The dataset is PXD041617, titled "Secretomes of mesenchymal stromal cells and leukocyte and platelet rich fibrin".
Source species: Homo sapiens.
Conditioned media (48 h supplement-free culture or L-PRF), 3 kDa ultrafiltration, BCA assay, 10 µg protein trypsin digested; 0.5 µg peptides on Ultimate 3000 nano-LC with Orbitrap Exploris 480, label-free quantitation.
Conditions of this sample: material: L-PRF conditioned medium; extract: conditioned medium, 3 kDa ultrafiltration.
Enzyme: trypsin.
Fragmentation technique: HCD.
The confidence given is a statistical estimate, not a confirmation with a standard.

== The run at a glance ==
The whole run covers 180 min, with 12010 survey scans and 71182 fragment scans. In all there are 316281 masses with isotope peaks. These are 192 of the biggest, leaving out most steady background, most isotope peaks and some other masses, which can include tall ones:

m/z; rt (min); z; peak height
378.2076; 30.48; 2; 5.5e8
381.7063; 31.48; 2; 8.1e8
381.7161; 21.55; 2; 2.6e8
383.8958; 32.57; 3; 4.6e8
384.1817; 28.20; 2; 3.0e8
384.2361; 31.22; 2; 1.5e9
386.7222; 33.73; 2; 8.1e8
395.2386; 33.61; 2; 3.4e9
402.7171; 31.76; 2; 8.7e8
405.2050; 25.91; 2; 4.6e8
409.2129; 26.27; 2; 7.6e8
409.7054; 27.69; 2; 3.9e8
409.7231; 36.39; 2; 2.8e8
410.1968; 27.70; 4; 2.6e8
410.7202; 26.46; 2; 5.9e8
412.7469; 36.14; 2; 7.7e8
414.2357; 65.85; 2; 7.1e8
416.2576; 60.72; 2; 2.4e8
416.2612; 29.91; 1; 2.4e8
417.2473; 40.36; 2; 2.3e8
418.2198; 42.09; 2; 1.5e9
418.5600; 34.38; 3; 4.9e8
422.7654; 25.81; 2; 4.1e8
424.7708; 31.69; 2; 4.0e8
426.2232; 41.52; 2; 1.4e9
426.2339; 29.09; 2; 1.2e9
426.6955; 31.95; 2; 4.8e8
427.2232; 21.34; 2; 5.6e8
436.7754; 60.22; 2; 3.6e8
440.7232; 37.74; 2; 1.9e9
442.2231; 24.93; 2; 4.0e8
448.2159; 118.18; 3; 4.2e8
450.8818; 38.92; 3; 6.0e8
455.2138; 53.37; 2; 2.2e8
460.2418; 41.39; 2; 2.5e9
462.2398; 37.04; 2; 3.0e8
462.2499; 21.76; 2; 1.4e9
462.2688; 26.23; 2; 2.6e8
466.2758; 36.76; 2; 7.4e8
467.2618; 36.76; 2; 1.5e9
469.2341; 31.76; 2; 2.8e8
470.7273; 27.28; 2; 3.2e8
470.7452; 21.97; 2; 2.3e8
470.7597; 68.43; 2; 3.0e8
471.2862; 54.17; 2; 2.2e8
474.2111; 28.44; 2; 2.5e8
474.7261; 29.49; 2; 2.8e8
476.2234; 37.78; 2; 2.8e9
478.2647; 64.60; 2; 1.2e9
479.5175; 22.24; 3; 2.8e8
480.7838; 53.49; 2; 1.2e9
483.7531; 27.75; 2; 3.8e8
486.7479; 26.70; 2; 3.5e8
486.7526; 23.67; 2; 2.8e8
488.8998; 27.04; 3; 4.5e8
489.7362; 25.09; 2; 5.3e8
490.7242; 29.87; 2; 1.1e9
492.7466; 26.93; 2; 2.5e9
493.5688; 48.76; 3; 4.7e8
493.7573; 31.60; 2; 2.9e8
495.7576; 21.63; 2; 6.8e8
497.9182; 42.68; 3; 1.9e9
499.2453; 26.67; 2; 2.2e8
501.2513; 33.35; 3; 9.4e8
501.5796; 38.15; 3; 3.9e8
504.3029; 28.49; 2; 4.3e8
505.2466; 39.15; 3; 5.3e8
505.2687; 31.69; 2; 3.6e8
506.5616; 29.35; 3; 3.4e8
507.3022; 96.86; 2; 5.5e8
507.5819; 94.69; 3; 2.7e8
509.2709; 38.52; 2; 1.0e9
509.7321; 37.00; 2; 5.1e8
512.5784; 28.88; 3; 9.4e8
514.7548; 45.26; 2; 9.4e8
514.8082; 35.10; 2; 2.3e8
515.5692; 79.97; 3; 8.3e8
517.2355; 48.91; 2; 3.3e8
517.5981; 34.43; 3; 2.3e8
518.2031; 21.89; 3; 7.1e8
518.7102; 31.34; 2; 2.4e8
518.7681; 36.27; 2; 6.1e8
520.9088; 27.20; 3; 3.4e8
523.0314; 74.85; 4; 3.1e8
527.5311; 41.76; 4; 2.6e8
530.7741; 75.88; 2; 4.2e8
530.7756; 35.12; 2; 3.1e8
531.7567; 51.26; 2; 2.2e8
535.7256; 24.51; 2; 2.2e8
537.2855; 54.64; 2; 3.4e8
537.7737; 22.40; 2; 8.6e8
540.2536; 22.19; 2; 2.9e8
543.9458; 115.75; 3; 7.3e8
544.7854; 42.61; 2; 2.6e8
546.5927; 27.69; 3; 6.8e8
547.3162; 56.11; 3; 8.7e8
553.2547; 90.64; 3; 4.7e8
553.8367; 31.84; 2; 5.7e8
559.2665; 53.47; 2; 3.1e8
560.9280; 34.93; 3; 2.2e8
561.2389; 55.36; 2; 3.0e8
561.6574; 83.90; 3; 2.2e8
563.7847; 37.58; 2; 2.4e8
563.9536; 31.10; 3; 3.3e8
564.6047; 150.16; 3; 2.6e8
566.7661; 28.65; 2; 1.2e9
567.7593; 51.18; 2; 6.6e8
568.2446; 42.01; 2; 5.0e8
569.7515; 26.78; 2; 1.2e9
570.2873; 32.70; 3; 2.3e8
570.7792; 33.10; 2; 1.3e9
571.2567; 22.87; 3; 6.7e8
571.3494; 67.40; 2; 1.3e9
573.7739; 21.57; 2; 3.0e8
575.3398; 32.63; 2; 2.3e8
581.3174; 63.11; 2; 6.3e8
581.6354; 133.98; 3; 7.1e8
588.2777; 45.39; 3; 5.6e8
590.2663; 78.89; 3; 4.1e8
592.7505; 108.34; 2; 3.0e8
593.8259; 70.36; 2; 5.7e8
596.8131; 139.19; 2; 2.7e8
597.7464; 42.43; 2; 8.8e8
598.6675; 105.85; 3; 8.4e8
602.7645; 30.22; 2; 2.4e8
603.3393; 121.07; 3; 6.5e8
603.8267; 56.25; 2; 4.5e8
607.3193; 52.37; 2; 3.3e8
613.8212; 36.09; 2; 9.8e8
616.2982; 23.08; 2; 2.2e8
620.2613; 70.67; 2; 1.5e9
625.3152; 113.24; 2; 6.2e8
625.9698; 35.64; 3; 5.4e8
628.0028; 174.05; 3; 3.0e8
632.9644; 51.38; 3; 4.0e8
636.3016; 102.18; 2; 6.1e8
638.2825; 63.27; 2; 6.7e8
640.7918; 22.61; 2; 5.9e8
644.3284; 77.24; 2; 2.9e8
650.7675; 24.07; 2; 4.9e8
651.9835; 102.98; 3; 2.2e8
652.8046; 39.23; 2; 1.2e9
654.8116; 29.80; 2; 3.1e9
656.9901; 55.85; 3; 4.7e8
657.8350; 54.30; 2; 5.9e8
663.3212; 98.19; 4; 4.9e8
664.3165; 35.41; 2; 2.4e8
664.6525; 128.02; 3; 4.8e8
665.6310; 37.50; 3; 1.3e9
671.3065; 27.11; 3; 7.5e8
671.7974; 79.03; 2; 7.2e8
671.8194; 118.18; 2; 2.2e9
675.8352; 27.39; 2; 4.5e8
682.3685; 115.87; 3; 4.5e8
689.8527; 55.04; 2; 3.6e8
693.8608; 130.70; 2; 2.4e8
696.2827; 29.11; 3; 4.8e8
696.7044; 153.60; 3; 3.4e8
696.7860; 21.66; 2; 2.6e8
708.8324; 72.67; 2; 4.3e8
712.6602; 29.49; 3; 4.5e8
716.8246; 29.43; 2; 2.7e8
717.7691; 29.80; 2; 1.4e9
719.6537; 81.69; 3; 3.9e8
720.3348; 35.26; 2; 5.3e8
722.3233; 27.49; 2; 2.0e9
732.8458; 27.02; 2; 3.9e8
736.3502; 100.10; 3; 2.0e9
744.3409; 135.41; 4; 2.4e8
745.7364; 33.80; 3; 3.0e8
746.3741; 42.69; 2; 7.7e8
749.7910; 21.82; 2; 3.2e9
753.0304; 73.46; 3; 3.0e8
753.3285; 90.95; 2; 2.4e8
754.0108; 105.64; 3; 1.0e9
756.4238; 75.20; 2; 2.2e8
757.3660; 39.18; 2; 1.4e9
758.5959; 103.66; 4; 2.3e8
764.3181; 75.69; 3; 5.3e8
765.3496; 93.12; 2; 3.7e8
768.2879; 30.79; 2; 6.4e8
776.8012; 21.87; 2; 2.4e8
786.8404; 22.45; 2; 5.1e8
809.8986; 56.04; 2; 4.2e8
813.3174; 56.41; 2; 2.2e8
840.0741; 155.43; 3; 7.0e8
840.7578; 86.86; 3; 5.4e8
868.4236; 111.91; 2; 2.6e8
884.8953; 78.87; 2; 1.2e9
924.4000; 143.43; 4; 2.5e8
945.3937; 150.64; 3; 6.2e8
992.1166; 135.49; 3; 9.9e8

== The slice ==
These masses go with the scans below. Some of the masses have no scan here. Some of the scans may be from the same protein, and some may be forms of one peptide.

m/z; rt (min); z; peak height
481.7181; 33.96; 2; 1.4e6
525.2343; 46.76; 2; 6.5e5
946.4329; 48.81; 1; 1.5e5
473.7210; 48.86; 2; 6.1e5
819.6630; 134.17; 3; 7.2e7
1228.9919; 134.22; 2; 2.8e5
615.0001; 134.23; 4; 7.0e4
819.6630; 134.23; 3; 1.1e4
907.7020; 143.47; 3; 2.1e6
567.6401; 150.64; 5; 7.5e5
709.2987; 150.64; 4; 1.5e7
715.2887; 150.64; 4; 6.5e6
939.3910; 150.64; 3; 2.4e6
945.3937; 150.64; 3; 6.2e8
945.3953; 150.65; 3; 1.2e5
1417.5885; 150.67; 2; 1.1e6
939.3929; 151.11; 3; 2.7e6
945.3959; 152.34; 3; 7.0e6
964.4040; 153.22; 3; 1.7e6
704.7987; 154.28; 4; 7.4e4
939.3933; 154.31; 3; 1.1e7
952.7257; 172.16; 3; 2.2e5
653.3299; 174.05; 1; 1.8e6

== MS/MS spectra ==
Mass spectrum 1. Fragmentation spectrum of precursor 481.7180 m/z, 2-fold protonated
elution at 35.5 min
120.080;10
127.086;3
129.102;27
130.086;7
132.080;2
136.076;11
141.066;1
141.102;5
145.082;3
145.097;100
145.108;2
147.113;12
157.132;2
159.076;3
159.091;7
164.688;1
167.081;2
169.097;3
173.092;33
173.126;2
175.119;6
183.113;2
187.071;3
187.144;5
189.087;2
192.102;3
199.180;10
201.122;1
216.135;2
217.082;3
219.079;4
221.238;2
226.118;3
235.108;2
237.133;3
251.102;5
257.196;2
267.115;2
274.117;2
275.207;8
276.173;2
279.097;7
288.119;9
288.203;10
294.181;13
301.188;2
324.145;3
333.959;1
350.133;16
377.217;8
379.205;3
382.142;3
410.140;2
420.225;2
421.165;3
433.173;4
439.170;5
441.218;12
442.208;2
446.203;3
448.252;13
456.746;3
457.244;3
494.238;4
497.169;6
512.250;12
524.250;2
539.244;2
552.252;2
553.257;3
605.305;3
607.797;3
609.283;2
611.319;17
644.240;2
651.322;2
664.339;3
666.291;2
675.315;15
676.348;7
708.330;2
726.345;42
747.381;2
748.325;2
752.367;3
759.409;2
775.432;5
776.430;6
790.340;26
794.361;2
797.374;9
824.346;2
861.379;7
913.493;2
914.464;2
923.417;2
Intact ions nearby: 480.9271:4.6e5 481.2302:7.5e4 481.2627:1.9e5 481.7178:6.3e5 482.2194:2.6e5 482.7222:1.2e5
Peptide matches:
  TADYAM(ox)FK: 0.99
From: Fibrinogen gamma chain (FGG, P02679)
Ion assignments: imm(F) at 120.080 | y1-18 at 129.102 | y1-17 at 130.086 | imm(Y) at 136.076 | a2 at 145.097 | y1 at 147.113 | int AD-28 at 159.076 | b2 at 173.092 | int AD at 187.071 | int AM(ox) at 219.079 | int YA at 235.108 | int DY-28 at 251.102 | int DY at 279.097 | b3 at 288.119 | y2 at 294.181 | int ADY at 350.133 | y3-64 at 377.217 | int YAM(ox) at 382.142 | b4-18 at 433.173 | y3 at 441.218 | y4-64 at 448.252 | int DYAM(ox) at 497.169 | y4 at 512.250 | y5-64 at 611.319 | y5 at 675.315 | y6-64 at 726.345 | y6 at 790.340 | y7 at 861.379

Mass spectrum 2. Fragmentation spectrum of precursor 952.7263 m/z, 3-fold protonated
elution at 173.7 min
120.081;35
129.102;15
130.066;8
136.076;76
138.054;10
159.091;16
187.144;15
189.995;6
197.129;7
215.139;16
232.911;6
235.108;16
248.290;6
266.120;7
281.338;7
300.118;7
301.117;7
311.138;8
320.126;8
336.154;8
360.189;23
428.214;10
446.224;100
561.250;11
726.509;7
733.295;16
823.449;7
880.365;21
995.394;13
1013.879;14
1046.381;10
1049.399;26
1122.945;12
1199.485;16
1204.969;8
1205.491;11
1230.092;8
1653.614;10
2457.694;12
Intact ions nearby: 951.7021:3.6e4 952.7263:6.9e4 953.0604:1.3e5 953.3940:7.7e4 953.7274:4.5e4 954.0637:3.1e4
Peptide matches:
  LTYAYFAGGDAGDAFDGFDFGDDPSDK + a sodium ion in place of a proton (+21.982 Da) (site open): 0.40
  anything else: 0.60
From: Fibrinogen gamma chain (FGG, P02679), if the peptide is right
Ion assignments: imm(F) at 120.081 | y1-18 at 129.102 | imm(Y) at 136.076 | a2 at 187.144 | b2-18 at 197.129 | b2 at 215.139 | int YA at 235.108 | int DPS at 300.118 | int YF at 311.138 | int FDG at 320.126 | int TYA at 336.154 | b3-18 at 360.189 | y4-18 at 428.214 | y4 at 446.224 | y5 at 561.250 | y7 at 733.295 | y8 at 880.365 | y9 at 995.394 | y20^2 at 1013.879 | y21^2 at 1049.399 | y11 at 1199.485

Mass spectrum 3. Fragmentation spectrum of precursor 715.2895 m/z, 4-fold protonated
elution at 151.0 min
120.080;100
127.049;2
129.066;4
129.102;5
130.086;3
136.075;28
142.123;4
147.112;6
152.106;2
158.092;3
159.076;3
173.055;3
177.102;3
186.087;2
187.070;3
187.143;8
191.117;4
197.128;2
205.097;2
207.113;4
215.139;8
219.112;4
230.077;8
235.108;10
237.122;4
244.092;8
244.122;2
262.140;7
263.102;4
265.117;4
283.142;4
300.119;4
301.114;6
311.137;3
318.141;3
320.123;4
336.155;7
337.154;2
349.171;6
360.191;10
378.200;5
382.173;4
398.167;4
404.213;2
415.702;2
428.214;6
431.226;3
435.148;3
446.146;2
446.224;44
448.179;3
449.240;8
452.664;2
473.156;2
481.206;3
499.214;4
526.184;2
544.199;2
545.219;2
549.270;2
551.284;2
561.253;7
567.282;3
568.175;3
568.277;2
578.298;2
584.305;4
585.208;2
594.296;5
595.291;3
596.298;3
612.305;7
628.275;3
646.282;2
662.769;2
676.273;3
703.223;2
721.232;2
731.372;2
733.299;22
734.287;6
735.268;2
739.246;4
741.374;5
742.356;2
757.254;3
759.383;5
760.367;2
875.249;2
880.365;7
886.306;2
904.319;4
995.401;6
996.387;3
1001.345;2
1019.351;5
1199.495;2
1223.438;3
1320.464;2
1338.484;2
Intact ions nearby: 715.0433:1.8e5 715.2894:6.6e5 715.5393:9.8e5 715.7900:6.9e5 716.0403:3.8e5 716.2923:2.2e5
Peptide matches:
  LTYAYFAGGDAGDAFDGFDFGDDPSDK, carrying an aluminium ion in place of three protons (+23.958 Da) at an undetermined site: 0.90
From: Fibrinogen gamma chain (FGG, P02679)
Ion assignments: imm(F) at 120.080 | int AG at 129.066 | y1-18 at 129.102 | y1-17 at 130.086 | imm(Y) at 136.075 | y1 at 147.112 | int DA-28 at 159.076 | int GD at 173.055 | int GF-28 at 177.102 | int AGG at 186.087 | int DA at 187.070 | a2 at 187.143 | int FA-28 at 191.117 | b2-18 at 197.128 | int GF at 205.097 | int YA-28 at 207.113 | b2 at 215.139 | int FA at 219.112 | int GGD at 230.077 | int YA at 235.108 | int TY-28 at 237.122 | int GDA at 244.092 | y2 at 262.140 | int FD at 263.102 | int TY at 265.117 | int YF-28 at 283.142 | int DPS at 300.119 | int AGGD at 301.114 | int YF at 311.137 | int FDG at 320.123 | int TYA at 336.155 | y3 at 349.171 | b3-18 at 360.191 | b3 at 378.200 | int AYF at 382.173 | y4-18 at 428.214 | b4-18 at 431.226 | int FGDD at 435.148 | y4 at 446.224 | b4 at 449.240 | int TYAY at 499.214 | y5 at 561.253 | a5 at 584.305 | b5-18 at 594.296 | b5 at 612.305 | y6 at 676.273 | a6 at 731.372 | y7 at 733.299 | b6-18 at 741.374 | b6 at 759.383 | y8 at 880.365 | y9-18 at 1001.345 | y9 at 1019.351 | y11 at 1223.438 | y12-18 at 1320.464 | y12 at 1338.484

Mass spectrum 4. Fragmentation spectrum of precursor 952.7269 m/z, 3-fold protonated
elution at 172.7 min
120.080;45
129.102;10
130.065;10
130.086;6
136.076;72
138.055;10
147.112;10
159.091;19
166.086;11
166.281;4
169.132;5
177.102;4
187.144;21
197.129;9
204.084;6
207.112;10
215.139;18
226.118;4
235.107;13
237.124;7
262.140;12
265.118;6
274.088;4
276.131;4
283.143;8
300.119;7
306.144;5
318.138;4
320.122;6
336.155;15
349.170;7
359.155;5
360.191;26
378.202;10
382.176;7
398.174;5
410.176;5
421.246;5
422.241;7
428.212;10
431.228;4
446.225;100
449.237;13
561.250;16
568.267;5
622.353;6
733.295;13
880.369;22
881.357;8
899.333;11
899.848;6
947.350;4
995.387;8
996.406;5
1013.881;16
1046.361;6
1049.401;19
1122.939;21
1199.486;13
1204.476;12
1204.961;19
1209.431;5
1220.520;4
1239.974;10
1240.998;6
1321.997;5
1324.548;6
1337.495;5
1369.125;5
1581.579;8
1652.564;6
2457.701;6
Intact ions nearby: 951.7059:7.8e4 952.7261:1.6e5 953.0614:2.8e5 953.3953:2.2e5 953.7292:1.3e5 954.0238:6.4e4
Against scan 3, the neutral mass is about 1.97 Da lighter. The peaks in common include that scan's b4, y1, y2, y3, y4, y5, y7 and y8.
Peptide matches:
  LTYAYFAGGDAGDAFDGFDFGDDPSDK + a sodium ion in place of a proton (+21.982 Da) (site open): 0.90
From: Fibrinogen gamma chain (FGG, P02679)
Ion assignments: imm(F) at 120.080 | y1-18 at 129.102 | y1-17 at 130.086 | imm(Y) at 136.076 | y1 at 147.112 | y3-18^2 at 166.086 | a2 at 187.144 | b2-18 at 197.129 | int YA-28 at 207.112 | b2 at 215.139 | int YA at 235.107 | int TY-28 at 237.124 | y2 at 262.140 | int TY at 265.118 | int DPS at 300.119 | int FDG at 320.122 | int TYA at 336.155 | y3 at 349.170 | b3-18 at 360.191 | b3 at 378.202 | int AYF at 382.176 | a4 at 421.246 | y4-18 at 428.212 | b4-18 at 431.228 | y4 at 446.225 | b4 at 449.237 | y5 at 561.250 | y7 at 733.295 | y8 at 880.369 | y9 at 995.387 | y20^2 at 1013.881 | y21^2 at 1049.401 | y22^2 at 1122.939 | y11 at 1199.486 | y23^2 at 1204.476 | y24^2 at 1239.974 | b13 at 1324.548

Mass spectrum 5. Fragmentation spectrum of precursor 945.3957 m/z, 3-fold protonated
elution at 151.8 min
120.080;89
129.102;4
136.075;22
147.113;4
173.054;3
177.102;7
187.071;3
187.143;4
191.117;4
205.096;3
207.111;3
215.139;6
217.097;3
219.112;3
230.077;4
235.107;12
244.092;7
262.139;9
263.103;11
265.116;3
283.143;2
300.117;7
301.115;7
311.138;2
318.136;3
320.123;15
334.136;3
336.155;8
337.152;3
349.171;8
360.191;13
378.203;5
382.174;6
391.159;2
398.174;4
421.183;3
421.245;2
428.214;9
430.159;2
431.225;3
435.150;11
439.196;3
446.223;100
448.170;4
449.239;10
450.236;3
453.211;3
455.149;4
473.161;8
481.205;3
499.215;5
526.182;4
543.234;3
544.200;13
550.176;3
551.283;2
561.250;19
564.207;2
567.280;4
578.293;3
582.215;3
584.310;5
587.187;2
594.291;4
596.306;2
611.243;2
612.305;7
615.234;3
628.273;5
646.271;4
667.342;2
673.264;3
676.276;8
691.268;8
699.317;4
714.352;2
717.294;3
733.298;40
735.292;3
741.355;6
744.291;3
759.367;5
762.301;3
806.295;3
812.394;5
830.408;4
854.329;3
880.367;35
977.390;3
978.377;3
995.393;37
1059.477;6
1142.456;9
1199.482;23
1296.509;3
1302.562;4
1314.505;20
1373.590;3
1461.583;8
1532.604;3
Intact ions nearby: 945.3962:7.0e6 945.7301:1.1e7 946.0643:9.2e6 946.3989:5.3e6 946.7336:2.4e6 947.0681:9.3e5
Relative to scan 4, this peptide measures about 21.99 Da lighter. The peaks in common include scan 4's y2, y3, y4, y5, y7, y8, y9 and y11. Shifted by that mass: that scan's b13 to 1302.562.
Peptide matches:
  LTYAYFAGGDAGDAFDGFDFGDDPSDK: 0.99
From: Fibrinogen gamma chain (FGG, P02679)
Ion assignments: imm(F) at 120.080 | y1-18 at 129.102 | imm(Y) at 136.075 | y1 at 147.113 | int GD at 173.054 | int GF-28 at 177.102 | int DA at 187.071 | a2 at 187.143 | int FA-28 at 191.117 | int GF at 205.096 | int YA-28 at 207.111 | b2 at 215.139 | int FA at 219.112 | int GGD at 230.077 | int YA at 235.107 | int GDA at 244.092 | y2 at 262.139 | int FD at 263.103 | int TY at 265.116 | int YF-28 at 283.143 | int DPS at 300.117 | int AGGD at 301.115 | int YF at 311.138 | int FDG at 320.123 | int DAF at 334.136 | int TYA at 336.155 | y3 at 349.171 | b3-18 at 360.191 | b3 at 378.203 | int AYF at 382.174 | int GDAF at 391.159 | a4 at 421.245 | y4-18 at 428.214 | b4-18 at 431.225 | int DGFD at 435.150 | int YFAG at 439.196 | y4 at 446.223 | b4 at 449.239 | int AYFA at 453.211 | int TYAY at 499.215 | y5-18 at 543.234 | y5 at 561.250 | a5 at 584.310 | b5-18 at 594.291 | b5 at 612.305 | y6 at 676.276 | y7 at 733.298 | b6-18 at 741.355 | b6 at 759.367 | b7-18 at 812.394 | b7 at 830.408 | y8 at 880.367 | y9-18 at 977.390 | y9-17 at 978.377 | y9 at 995.393 | b10 at 1059.477 | y10 at 1142.456 | y11 at 1199.482 | y12-18 at 1296.509 | b13 at 1302.562 | y12 at 1314.505 | b14 at 1373.590 | y13 at 1461.583 | y14 at 1532.604

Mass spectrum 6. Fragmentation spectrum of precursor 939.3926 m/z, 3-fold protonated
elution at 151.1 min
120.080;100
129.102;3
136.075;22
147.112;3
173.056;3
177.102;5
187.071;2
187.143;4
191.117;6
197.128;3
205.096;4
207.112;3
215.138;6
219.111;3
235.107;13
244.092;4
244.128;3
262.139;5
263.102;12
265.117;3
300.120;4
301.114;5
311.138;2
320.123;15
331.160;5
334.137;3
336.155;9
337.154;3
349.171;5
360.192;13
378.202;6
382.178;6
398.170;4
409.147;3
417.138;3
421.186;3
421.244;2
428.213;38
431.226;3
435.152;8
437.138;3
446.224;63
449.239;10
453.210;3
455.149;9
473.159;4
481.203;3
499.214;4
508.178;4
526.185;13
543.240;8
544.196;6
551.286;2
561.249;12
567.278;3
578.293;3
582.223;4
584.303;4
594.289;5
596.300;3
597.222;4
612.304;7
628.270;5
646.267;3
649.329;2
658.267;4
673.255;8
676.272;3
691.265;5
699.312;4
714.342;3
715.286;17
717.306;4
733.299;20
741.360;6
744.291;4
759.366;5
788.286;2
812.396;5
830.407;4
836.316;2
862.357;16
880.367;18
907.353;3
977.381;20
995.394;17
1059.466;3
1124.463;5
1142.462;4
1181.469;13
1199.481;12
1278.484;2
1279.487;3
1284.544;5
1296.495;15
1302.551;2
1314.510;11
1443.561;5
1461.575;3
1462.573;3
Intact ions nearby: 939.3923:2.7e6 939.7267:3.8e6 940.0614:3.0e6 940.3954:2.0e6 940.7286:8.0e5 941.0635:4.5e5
Peptide matches: unidentified

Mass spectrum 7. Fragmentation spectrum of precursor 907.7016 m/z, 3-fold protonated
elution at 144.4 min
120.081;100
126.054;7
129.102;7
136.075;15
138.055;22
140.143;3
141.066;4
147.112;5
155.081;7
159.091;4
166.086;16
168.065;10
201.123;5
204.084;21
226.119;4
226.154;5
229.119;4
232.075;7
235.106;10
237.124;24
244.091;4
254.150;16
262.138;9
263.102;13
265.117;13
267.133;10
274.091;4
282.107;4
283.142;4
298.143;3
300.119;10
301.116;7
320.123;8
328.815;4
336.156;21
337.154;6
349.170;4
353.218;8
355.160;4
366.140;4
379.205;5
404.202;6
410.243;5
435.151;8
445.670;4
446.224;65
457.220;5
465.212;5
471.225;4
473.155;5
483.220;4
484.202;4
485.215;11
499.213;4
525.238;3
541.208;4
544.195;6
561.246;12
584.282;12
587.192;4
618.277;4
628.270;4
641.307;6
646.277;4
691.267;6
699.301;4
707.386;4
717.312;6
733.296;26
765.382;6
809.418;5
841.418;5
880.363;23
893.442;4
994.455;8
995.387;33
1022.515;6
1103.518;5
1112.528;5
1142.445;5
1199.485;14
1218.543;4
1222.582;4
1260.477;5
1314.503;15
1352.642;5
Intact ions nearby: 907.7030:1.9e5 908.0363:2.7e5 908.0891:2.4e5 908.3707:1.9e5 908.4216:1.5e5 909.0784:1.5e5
Compared with scan 5, this peptide measures about 113.08 Da lighter. Recurring here: scan 5's y4, y5, y7, y8, y9, y10, y11 and y12. Shifted by that mass: scan 5's b3 to 265.117 (b2 here), b4 to 336.156 (b3 here), b5 to 499.213 (b4 here), b6 to 646.277 (b5 here), b7 to 717.312 (b6 here).
Peptide matches:
  TYAYFAGGDAGDAFDGFDFGDDPSDK: 0.99
From: Fibrinogen gamma chain (FGG, P02679)
Ion assignments: imm(F) at 120.081 | y1-18 at 129.102 | imm(Y) at 136.075 | y1 at 147.112 | y3-18^2 at 166.086 | int YA at 235.106 | a2 at 237.124 | int GDA at 244.091 | y2 at 262.138 | int FD at 263.102 | b2 at 265.117 | int DPS-18 at 282.107 | int DPS at 300.119 | int FDG at 320.123 | b3 at 336.156 | y3 at 349.170 | int DGFD at 435.151 | y4 at 446.224 | b4 at 499.213 | y5 at 561.246 | b5-18 at 628.270 | b5 at 646.277 | b6-18 at 699.301 | b6 at 717.312 | y7 at 733.296 | y8 at 880.363 | y9 at 995.387 | y10 at 1142.445 | y11 at 1199.485 | y12 at 1314.503

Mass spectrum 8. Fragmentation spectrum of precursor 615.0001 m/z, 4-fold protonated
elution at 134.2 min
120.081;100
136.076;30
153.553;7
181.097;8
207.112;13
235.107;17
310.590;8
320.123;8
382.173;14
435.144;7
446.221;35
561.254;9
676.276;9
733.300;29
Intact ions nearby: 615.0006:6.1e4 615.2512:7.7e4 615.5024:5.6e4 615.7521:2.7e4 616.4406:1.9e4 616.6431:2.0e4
Compared with scan 7, the neutral mass is about 264.11 Da lighter. Shared peaks include scan 7's y4, y5 and y7. Shifted by that mass: scan 7's b4 to 235.107 (b2 here), b5 to 382.173 (b3 here).
Peptide matches:
  AYFAGGDAGDAFDGFDFGDDPSDK: 0.90
From: Fibrinogen gamma chain (FGG, P02679)
Ion assignments: imm(F) at 120.081 | imm(Y) at 136.076 | a2 at 207.112 | b2 at 235.107 | int FDG at 320.123 | b3 at 382.173 | y4 at 446.221 | y5 at 561.254 | y6 at 676.276 | y7 at 733.300

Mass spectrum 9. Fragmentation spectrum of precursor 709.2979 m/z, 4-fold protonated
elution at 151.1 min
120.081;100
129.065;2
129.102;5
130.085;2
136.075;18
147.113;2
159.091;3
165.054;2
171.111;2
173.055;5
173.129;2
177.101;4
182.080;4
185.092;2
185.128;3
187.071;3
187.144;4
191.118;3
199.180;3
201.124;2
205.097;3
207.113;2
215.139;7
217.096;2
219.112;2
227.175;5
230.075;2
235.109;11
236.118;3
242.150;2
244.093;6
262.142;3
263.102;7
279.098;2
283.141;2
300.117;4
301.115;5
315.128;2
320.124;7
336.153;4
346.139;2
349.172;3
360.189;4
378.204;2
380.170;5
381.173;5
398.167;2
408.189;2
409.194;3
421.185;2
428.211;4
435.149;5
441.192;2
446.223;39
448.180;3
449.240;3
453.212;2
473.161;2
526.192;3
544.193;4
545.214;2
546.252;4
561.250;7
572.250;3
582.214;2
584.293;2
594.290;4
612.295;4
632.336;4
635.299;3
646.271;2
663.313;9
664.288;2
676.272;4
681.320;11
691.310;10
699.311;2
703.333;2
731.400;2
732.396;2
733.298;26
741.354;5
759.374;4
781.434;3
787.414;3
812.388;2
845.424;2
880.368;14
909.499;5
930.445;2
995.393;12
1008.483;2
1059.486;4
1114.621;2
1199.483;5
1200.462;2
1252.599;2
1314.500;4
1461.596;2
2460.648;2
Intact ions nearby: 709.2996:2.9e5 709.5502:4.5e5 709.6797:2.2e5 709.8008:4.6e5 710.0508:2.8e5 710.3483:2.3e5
The same neutral mass as scan 5, in a different charge state. Recurring here: scan 5's y5, y6, y7, y8, y9, y11, y12 and y13.
Peptide matches:
  LTYAYFAGGDAGDAFDGFDFGDDPSDK: 0.99
From: Fibrinogen gamma chain (FGG, P02679)
Ion assignments: imm(F) at 120.081 | int AG at 129.065 | y1-18 at 129.102 | y1-17 at 130.085 | imm(Y) at 136.075 | y1 at 147.113 | int GD at 173.055 | int GF-28 at 177.101 | int PS at 185.092 | int DA at 187.071 | a2 at 187.144 | int FA-28 at 191.118 | int GF at 205.097 | int YA-28 at 207.113 | b2 at 215.139 | int FA at 219.112 | int GGD at 230.075 | int YA at 235.109 | int GDA at 244.093 | y2 at 262.142 | int FD at 263.102 | int DPS at 300.117 | int AGGD at 301.115 | int AGDA at 315.128 | int FDG at 320.124 | int TYA at 336.153 | y3 at 349.172 | b3-18 at 360.189 | b3 at 378.204 | y4-18 at 428.211 | int DGFD at 435.149 | y4 at 446.223 | b4 at 449.240 | int AYFA at 453.212 | y5 at 561.250 | b5-18 at 594.290 | b5 at 612.295 | y6 at 676.272 | y7 at 733.298 | b6-18 at 741.354 | b6 at 759.374 | b7-18 at 812.388 | y8 at 880.368 | y9 at 995.393 | b10 at 1059.486 | y11 at 1199.483 | y12 at 1314.500 | y13 at 1461.596

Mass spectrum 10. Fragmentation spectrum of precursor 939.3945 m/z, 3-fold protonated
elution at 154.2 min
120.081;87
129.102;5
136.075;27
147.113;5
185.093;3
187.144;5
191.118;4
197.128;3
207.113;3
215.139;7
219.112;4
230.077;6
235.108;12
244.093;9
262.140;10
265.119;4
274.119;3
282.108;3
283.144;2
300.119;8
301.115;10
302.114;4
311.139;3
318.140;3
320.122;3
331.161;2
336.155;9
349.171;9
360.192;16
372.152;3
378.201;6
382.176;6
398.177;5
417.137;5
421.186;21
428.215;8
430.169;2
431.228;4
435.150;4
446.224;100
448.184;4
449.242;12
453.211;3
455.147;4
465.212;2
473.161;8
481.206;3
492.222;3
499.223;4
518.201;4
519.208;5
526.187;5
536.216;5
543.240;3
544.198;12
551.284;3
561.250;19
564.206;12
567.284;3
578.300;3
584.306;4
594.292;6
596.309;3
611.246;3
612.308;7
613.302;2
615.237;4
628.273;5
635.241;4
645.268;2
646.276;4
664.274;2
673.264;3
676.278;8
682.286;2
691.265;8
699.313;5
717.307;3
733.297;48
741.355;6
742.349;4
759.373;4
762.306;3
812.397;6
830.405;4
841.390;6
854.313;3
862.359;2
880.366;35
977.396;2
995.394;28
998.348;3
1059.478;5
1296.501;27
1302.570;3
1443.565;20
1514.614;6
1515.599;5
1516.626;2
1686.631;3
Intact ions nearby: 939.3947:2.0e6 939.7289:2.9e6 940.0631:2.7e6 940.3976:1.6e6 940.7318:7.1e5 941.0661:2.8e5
Relative to scan 9, this peptide measures about 18.00 Da lighter. The peaks in common include scan 9's y2, y3, y4, y5, y6, y7, y8 and y9. Shifted by that mass: that scan's y12 to 1296.501, y13 to 1443.565.
Peptide matches:
  LTYAYFAGGDAGDAFD(-h2o)GFDFGDDPSDK: 0.85
  anything else: 0.15
From: Fibrinogen gamma chain (FGG, P02679)
Ion assignments: imm(F) at 120.081 | y1-18 at 129.102 | imm(Y) at 136.075 | y1 at 147.113 | int PS at 185.093 | a2 at 187.144 | int FA-28 at 191.118 | b2-18 at 197.128 | int YA-28 at 207.113 | b2 at 215.139 | int FA at 219.112 | int GGD at 230.077 | int YA at 235.108 | int GDA at 244.093 | y2 at 262.140 | int TY at 265.119 | int DPS-18 at 282.108 | int YF-28 at 283.144 | int DPS at 300.119 | int AGGD at 301.115 | int FD(-h2o)G at 302.114 | int YF at 311.139 | int GFD at 320.122 | y3-18 at 331.161 | int TYA at 336.155 | y3 at 349.171 | b3-18 at 360.192 | b3 at 378.201 | int AYF at 382.176 | int D(-h2o)GFD at 417.137 | y4-18 at 428.215 | b4-18 at 431.228 | int DFGD at 435.150 | y4 at 446.224 | b4 at 449.242 | int AYFA at 453.211 | y5-18 at 543.240 | y5 at 561.250 | a5 at 584.306 | b5-18 at 594.292 | b5 at 612.308 | y6 at 676.278 | y7 at 733.297 | b6-18 at 741.355 | b6 at 759.373 | b7-18 at 812.397 | b7 at 830.405 | y8-18 at 862.359 | y8 at 880.366 | y9 at 995.394 | b10 at 1059.478 | y12 at 1296.501 | b13 at 1302.570 | y13 at 1443.565 | y14 at 1514.614

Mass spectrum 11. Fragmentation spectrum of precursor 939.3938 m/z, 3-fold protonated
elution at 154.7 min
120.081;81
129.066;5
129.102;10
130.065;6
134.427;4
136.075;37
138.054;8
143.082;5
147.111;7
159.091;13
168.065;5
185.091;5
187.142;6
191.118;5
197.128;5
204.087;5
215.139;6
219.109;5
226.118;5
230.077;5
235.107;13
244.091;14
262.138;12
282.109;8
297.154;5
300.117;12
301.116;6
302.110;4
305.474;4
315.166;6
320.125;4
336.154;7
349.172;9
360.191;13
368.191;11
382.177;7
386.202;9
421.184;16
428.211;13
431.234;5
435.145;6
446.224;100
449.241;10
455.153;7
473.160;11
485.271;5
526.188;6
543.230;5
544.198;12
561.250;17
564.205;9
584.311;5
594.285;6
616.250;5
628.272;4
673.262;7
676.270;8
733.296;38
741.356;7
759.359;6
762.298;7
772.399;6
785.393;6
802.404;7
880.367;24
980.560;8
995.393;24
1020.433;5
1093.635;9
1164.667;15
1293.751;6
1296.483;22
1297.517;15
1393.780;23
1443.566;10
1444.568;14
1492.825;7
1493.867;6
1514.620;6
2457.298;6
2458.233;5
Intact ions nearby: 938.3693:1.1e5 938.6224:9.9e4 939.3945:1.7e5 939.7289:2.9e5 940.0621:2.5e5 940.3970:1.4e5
Same precursor as scan 10. Recurring here: that scan's y5, y6, y7, y8, y9, y12, y13 and y14.
Peptide matches:
  LTYAYFAGGDAGDAFD(-h2o)GFDFGDDPSDK: 0.85
  anything else: 0.15
From: Fibrinogen gamma chain (FGG, P02679)
Ion assignments: imm(F) at 120.081 | int AG at 129.066 | y1-18 at 129.102 | imm(Y) at 136.075 | y1 at 147.111 | int PS at 185.091 | a2 at 187.142 | b2-18 at 197.128 | b2 at 215.139 | int GGD at 230.077 | int YA at 235.107 | int GDA at 244.091 | y2 at 262.138 | int DPS-18 at 282.109 | int DPS at 300.117 | int AGGD at 301.116 | int FD(-h2o)G at 302.110 | int GFD at 320.125 | int TYA at 336.154 | y3 at 349.172 | b3-18 at 360.191 | int AYF at 382.177 | y4-18 at 428.211 | b4-18 at 431.234 | y4 at 446.224 | b4 at 449.241 | y5 at 561.250 | b5-18 at 594.285 | y6 at 676.270 | y7 at 733.296 | b6-18 at 741.356 | b6 at 759.359 | y8 at 880.367 | y9 at 995.393 | y12 at 1296.483 | y13 at 1443.566 | y13 isotope at 1444.568 | y14 at 1514.620

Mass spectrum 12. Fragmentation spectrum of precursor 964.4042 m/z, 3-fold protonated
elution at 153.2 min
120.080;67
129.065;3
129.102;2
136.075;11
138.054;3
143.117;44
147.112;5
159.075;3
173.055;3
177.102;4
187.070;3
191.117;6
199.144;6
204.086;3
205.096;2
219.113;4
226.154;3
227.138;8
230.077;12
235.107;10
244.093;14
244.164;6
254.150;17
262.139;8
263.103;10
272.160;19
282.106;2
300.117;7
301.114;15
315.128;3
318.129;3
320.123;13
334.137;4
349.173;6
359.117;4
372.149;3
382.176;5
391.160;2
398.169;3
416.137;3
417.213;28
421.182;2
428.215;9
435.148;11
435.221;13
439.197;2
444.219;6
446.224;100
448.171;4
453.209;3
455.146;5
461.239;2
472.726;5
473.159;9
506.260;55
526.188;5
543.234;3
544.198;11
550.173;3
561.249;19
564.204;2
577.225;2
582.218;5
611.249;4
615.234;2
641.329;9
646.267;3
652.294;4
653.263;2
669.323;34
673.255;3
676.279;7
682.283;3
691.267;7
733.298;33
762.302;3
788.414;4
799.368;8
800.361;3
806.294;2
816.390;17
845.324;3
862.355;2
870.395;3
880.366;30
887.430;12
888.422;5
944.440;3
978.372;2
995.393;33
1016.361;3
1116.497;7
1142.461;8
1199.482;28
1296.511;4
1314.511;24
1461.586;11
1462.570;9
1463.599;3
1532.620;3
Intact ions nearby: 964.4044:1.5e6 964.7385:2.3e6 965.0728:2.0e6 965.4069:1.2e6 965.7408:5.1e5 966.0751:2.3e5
Against scan 5, the neutral mass is about 57.03 Da heavier. Shared peaks include that scan's y7, y8, y9, y10, y11, y12, y13 and y14. Moved by the same mass: scan 5's b2 to 272.160, b3 to 435.221, b4 to 506.260, b5 to 669.323, b6 to 816.390.
Peptide matches:
  (cam)-LTYAYFAGGDAGDAFDGFDFGDDPSDK: 0.70
  anything else: 0.30
From: Fibrinogen gamma chain (FGG, P02679), if the peptide is right
Ion assignments: imm(F) at 120.080 | int AG at 129.065 | y1-18 at 129.102 | imm(Y) at 136.075 | a1 at 143.117 | y1 at 147.112 | int DA-28 at 159.075 | int GD at 173.055 | int GF-28 at 177.102 | int DA at 187.070 | int FA-28 at 191.117 | int GF at 205.096 | int FA at 219.113 | int GGD at 230.077 | int YA at 235.107 | int GDA at 244.093 | a2 at 244.164 | b2-18 at 254.150 | y2 at 262.139 | int FD at 263.103 | b2 at 272.160 | int DPS-18 at 282.106 | int DPS at 300.117 | int AGGD at 301.114 | int AGDA at 315.128 | int FDG at 320.123 | int DAF at 334.137 | y3 at 349.173 | int DAGD at 359.117 | int AYF at 382.176 | int GDAF at 391.160 | int YAY at 398.169 | b3-18 at 417.213 | y4-18 at 428.215 | int DGFD at 435.148 | b3 at 435.221 | int YFAG at 439.197 | y4 at 446.224 | int AYFA at 453.209 | b4 at 506.260 | y5 at 561.249 | a5 at 641.329 | b5 at 669.323 | y6 at 676.279 | y7 at 733.298 | b6 at 816.390 | y8-18 at 862.355 | y8 at 880.366 | b7 at 887.430 | b8 at 944.440 | y9-17 at 978.372 | y9 at 995.393 | b10 at 1116.497 | y10 at 1142.461 | y11 at 1199.482 | y12 at 1314.511 | y13 at 1461.586 | y14 at 1532.620

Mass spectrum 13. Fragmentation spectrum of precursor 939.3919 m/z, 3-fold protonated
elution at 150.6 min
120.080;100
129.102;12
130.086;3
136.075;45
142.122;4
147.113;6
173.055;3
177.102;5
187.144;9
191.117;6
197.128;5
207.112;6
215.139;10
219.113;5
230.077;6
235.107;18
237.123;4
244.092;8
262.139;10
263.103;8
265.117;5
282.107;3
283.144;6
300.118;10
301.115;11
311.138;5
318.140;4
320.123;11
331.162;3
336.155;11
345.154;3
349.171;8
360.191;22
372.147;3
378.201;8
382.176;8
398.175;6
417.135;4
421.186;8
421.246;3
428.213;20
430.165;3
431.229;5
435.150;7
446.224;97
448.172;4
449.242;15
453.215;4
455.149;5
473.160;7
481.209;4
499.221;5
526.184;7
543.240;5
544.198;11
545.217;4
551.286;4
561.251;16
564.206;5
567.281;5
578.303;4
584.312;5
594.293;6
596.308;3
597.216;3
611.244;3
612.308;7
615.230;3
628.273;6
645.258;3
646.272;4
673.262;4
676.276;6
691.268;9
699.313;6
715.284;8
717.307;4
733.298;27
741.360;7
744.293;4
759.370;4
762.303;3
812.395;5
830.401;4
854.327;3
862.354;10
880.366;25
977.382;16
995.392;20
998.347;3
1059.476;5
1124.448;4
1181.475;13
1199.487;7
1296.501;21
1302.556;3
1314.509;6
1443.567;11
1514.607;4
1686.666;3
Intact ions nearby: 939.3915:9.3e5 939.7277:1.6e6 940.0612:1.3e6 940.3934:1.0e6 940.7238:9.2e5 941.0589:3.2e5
Peptide matches: none found

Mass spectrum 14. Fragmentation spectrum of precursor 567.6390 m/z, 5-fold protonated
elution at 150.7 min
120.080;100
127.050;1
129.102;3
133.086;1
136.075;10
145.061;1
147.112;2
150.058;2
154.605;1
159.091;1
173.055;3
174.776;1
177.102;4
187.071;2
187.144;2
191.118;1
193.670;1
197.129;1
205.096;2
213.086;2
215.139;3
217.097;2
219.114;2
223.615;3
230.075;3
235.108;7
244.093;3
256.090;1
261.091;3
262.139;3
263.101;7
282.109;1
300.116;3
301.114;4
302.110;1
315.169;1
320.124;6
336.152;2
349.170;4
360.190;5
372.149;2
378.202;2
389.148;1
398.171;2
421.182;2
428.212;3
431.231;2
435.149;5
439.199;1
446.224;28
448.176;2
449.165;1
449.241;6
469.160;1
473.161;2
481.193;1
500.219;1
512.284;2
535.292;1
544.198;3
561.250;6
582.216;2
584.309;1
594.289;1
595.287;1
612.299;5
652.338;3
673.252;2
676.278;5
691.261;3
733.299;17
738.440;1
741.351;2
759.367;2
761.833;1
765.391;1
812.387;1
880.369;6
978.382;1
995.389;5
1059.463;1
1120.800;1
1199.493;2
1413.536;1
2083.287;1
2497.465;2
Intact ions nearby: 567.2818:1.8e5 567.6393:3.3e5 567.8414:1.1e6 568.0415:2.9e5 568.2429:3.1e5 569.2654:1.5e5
Same neutral mass as scan 9, at another charge and at about the same time. The peaks in common include scan 9's y3, y4, y5, y6, y7, y8, y9 and y11.
Peptide matches:
  LTYAYFAGGDAGDAFDGFDFGDDPSDK: 0.99
From: Fibrinogen gamma chain (FGG, P02679)
Ion assignments: imm(F) at 120.080 | y1-18 at 129.102 | imm(Y) at 136.075 | int GD-28 at 145.061 | y1 at 147.112 | int GD at 173.055 | int GF-28 at 177.102 | int DA at 187.071 | a2 at 187.144 | int FA-28 at 191.118 | b2-18 at 197.129 | int GF at 205.096 | int DP at 213.086 | b2 at 215.139 | int FA at 219.114 | y4^2 at 223.615 | int GGD at 230.075 | int YA at 235.108 | int GDA at 244.093 | y2 at 262.139 | int FD at 263.101 | int DPS-18 at 282.109 | int DPS at 300.116 | int AGGD at 301.114 | int FDG at 320.124 | int TYA at 336.152 | y3 at 349.170 | b3-18 at 360.190 | b3 at 378.202 | int YAY at 398.171 | y4-18 at 428.212 | b4-18 at 431.231 | int DGFD at 435.149 | int YFAG at 439.199 | y4 at 446.224 | int DAFD at 449.165 | b4 at 449.241 | y5 at 561.250 | a5 at 584.309 | b5-18 at 594.289 | b5 at 612.299 | y6 at 676.278 | y7 at 733.299 | b6-18 at 741.351 | b6 at 759.367 | b7-18 at 812.387 | y8 at 880.369 | y9-17 at 978.382 | y9 at 995.389 | b10 at 1059.463 | y11 at 1199.493

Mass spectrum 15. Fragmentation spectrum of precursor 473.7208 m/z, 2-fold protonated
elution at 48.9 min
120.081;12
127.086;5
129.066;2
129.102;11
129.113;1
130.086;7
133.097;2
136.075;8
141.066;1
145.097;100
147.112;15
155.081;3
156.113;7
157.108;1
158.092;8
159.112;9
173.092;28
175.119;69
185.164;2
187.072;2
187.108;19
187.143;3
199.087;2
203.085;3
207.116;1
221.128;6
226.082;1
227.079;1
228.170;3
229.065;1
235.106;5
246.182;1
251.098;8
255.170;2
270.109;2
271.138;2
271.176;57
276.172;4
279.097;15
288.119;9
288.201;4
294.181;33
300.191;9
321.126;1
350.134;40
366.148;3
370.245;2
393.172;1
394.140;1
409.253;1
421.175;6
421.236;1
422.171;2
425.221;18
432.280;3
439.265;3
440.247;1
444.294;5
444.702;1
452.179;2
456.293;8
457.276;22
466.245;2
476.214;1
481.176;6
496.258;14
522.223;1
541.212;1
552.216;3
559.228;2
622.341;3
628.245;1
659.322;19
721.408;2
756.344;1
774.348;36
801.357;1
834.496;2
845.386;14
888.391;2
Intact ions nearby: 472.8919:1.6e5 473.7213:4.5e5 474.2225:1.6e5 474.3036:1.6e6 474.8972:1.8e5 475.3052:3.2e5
Compared with scan 1, the neutral mass is about 15.99 Da lighter. Shared peaks include scan 1's b2, b3, y1 and y2. Moved by the same mass: that scan's y3 to 425.221, y4 to 496.258, y5 to 659.322, y6 to 774.348, y7 to 845.386.
Peptide matches:
  TADYAMFK: 0.99
From: Fibrinogen gamma chain (FGG, P02679)
Ion assignments: imm(F) at 120.081 | y1-18 at 129.102 | y1-17 at 130.086 | imm(Y) at 136.075 | a2 at 145.097 | y1 at 147.112 | b2-18 at 155.081 | b2 at 173.092 | int AD at 187.072 | int AM at 203.085 | int YA at 235.106 | b3-18 at 270.109 | y2-18 at 276.172 | int DY at 279.097 | b3 at 288.119 | y2 at 294.181 | int ADY at 350.134 | int YAM at 366.148 | y3 at 425.221 | int DYAM at 481.176 | y4 at 496.258 | b5 at 522.223 | y5 at 659.322 | y6-18 at 756.344 | y6 at 774.348 | y7 at 845.386

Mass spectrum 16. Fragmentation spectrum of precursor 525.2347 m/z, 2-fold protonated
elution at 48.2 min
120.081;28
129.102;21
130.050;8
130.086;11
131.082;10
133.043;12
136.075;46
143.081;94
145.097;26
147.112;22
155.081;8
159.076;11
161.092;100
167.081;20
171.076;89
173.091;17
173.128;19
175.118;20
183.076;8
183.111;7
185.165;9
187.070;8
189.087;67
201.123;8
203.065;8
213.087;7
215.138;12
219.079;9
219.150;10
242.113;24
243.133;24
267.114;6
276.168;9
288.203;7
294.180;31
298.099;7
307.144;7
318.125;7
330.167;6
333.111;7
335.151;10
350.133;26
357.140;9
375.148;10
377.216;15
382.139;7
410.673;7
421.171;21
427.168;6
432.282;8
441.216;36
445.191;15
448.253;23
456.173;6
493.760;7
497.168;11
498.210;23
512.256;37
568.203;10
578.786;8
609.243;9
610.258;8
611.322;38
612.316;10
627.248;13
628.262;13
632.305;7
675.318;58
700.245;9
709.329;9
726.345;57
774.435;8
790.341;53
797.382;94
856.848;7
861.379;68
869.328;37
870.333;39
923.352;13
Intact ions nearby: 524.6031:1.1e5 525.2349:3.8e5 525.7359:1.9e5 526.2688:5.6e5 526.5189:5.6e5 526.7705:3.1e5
Relative to scan 1, the neutral mass is about 87.03 Da heavier. Shared peaks include that scan's y1, y2, y3, y4, y5, y6 and y7. Moved by the same mass: scan 1's b3 to 375.148 (b4 here).
Peptide matches:
  STADYAM(ox)FK: 0.99
From: Fibrinogen gamma chain (FGG, P02679)
Ion assignments: imm(F) at 120.081 | y1-18 at 129.102 | y1-17 at 130.086 | imm(Y) at 136.075 | int TA-28 at 145.097 | y1 at 147.112 | int TA-18 at 155.081 | int AD-28 at 159.076 | a2 at 161.092 | b2-18 at 171.076 | int TA at 173.091 | int AD at 187.070 | b2 at 189.087 | int AM(ox) at 219.079 | b3-18 at 242.113 | y2-18 at 276.168 | y2 at 294.180 | int ADY at 350.133 | b4-18 at 357.140 | b4 at 375.148 | y3-64 at 377.216 | int YAM(ox) at 382.139 | int ADYA at 421.171 | y3 at 441.216 | y4-64 at 448.253 | int DYAM(ox) at 497.168 | y4 at 512.256 | y5 at 675.318 | y6-64 at 726.345 | y6 at 790.341 | y7-64 at 797.382 | y7 at 861.379

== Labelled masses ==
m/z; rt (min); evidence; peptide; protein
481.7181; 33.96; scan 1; TADYAM(ox)FK; FGG
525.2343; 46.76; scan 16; STADYAM(ox)FK; FGG
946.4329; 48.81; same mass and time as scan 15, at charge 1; TADYAMFK; FGG
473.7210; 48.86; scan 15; TADYAMFK; FGG
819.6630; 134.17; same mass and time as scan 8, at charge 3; AYFAGGDAGDAFDGFDFGDDPSDK; FGG
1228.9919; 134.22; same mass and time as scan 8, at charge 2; AYFAGGDAGDAFDGFDFGDDPSDK; FGG
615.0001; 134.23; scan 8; AYFAGGDAGDAFDGFDFGDDPSDK; FGG
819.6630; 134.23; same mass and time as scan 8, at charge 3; AYFAGGDAGDAFDGFDFGDDPSDK; FGG
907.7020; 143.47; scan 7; TYAYFAGGDAGDAFDGFDFGDDPSDK; FGG
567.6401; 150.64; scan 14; LTYAYFAGGDAGDAFDGFDFGDDPSDK; FGG
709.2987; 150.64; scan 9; LTYAYFAGGDAGDAFDGFDFGDDPSDK; FGG
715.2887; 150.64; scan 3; LTYAYFAGGDAGDAFDGFDFGDDPSDK plus an aluminium ion in place of three protons (+23.958 Da), site not determined; FGG
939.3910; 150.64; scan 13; not assigned; -
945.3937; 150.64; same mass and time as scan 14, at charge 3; LTYAYFAGGDAGDAFDGFDFGDDPSDK; FGG
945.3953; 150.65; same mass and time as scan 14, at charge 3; LTYAYFAGGDAGDAFDGFDFGDDPSDK; FGG
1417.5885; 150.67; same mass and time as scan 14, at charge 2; LTYAYFAGGDAGDAFDGFDFGDDPSDK; FGG
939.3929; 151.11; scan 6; not assigned; -
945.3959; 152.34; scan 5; LTYAYFAGGDAGDAFDGFDFGDDPSDK; FGG
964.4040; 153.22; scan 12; (cam)-LTYAYFAGGDAGDAFDGFDFGDDPSDK (uncertain); FGG, if the peptide is right
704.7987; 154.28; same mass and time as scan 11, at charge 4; LTYAYFAGGDAGDAFD(-h2o)GFDFGDDPSDK; FGG
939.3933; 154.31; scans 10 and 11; LTYAYFAGGDAGDAFD(-h2o)GFDFGDDPSDK; FGG
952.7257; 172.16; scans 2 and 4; LTYAYFAGGDAGDAFDGFDFGDDPSDK and a sodium ion in place of a proton (+21.982 Da), position not fixed by the fragments; FGG
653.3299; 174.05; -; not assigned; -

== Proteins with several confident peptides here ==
- Scans 1, 3, 4, 5, 7, 8, 9, 10, 11, 14, 15 and 16: 5 peptides of Fibrinogen gamma chain (FGG, P02679). These scans cover residues 284-292 and 302-328 of its 453 residues. Scans 2 and 12 may belong here too.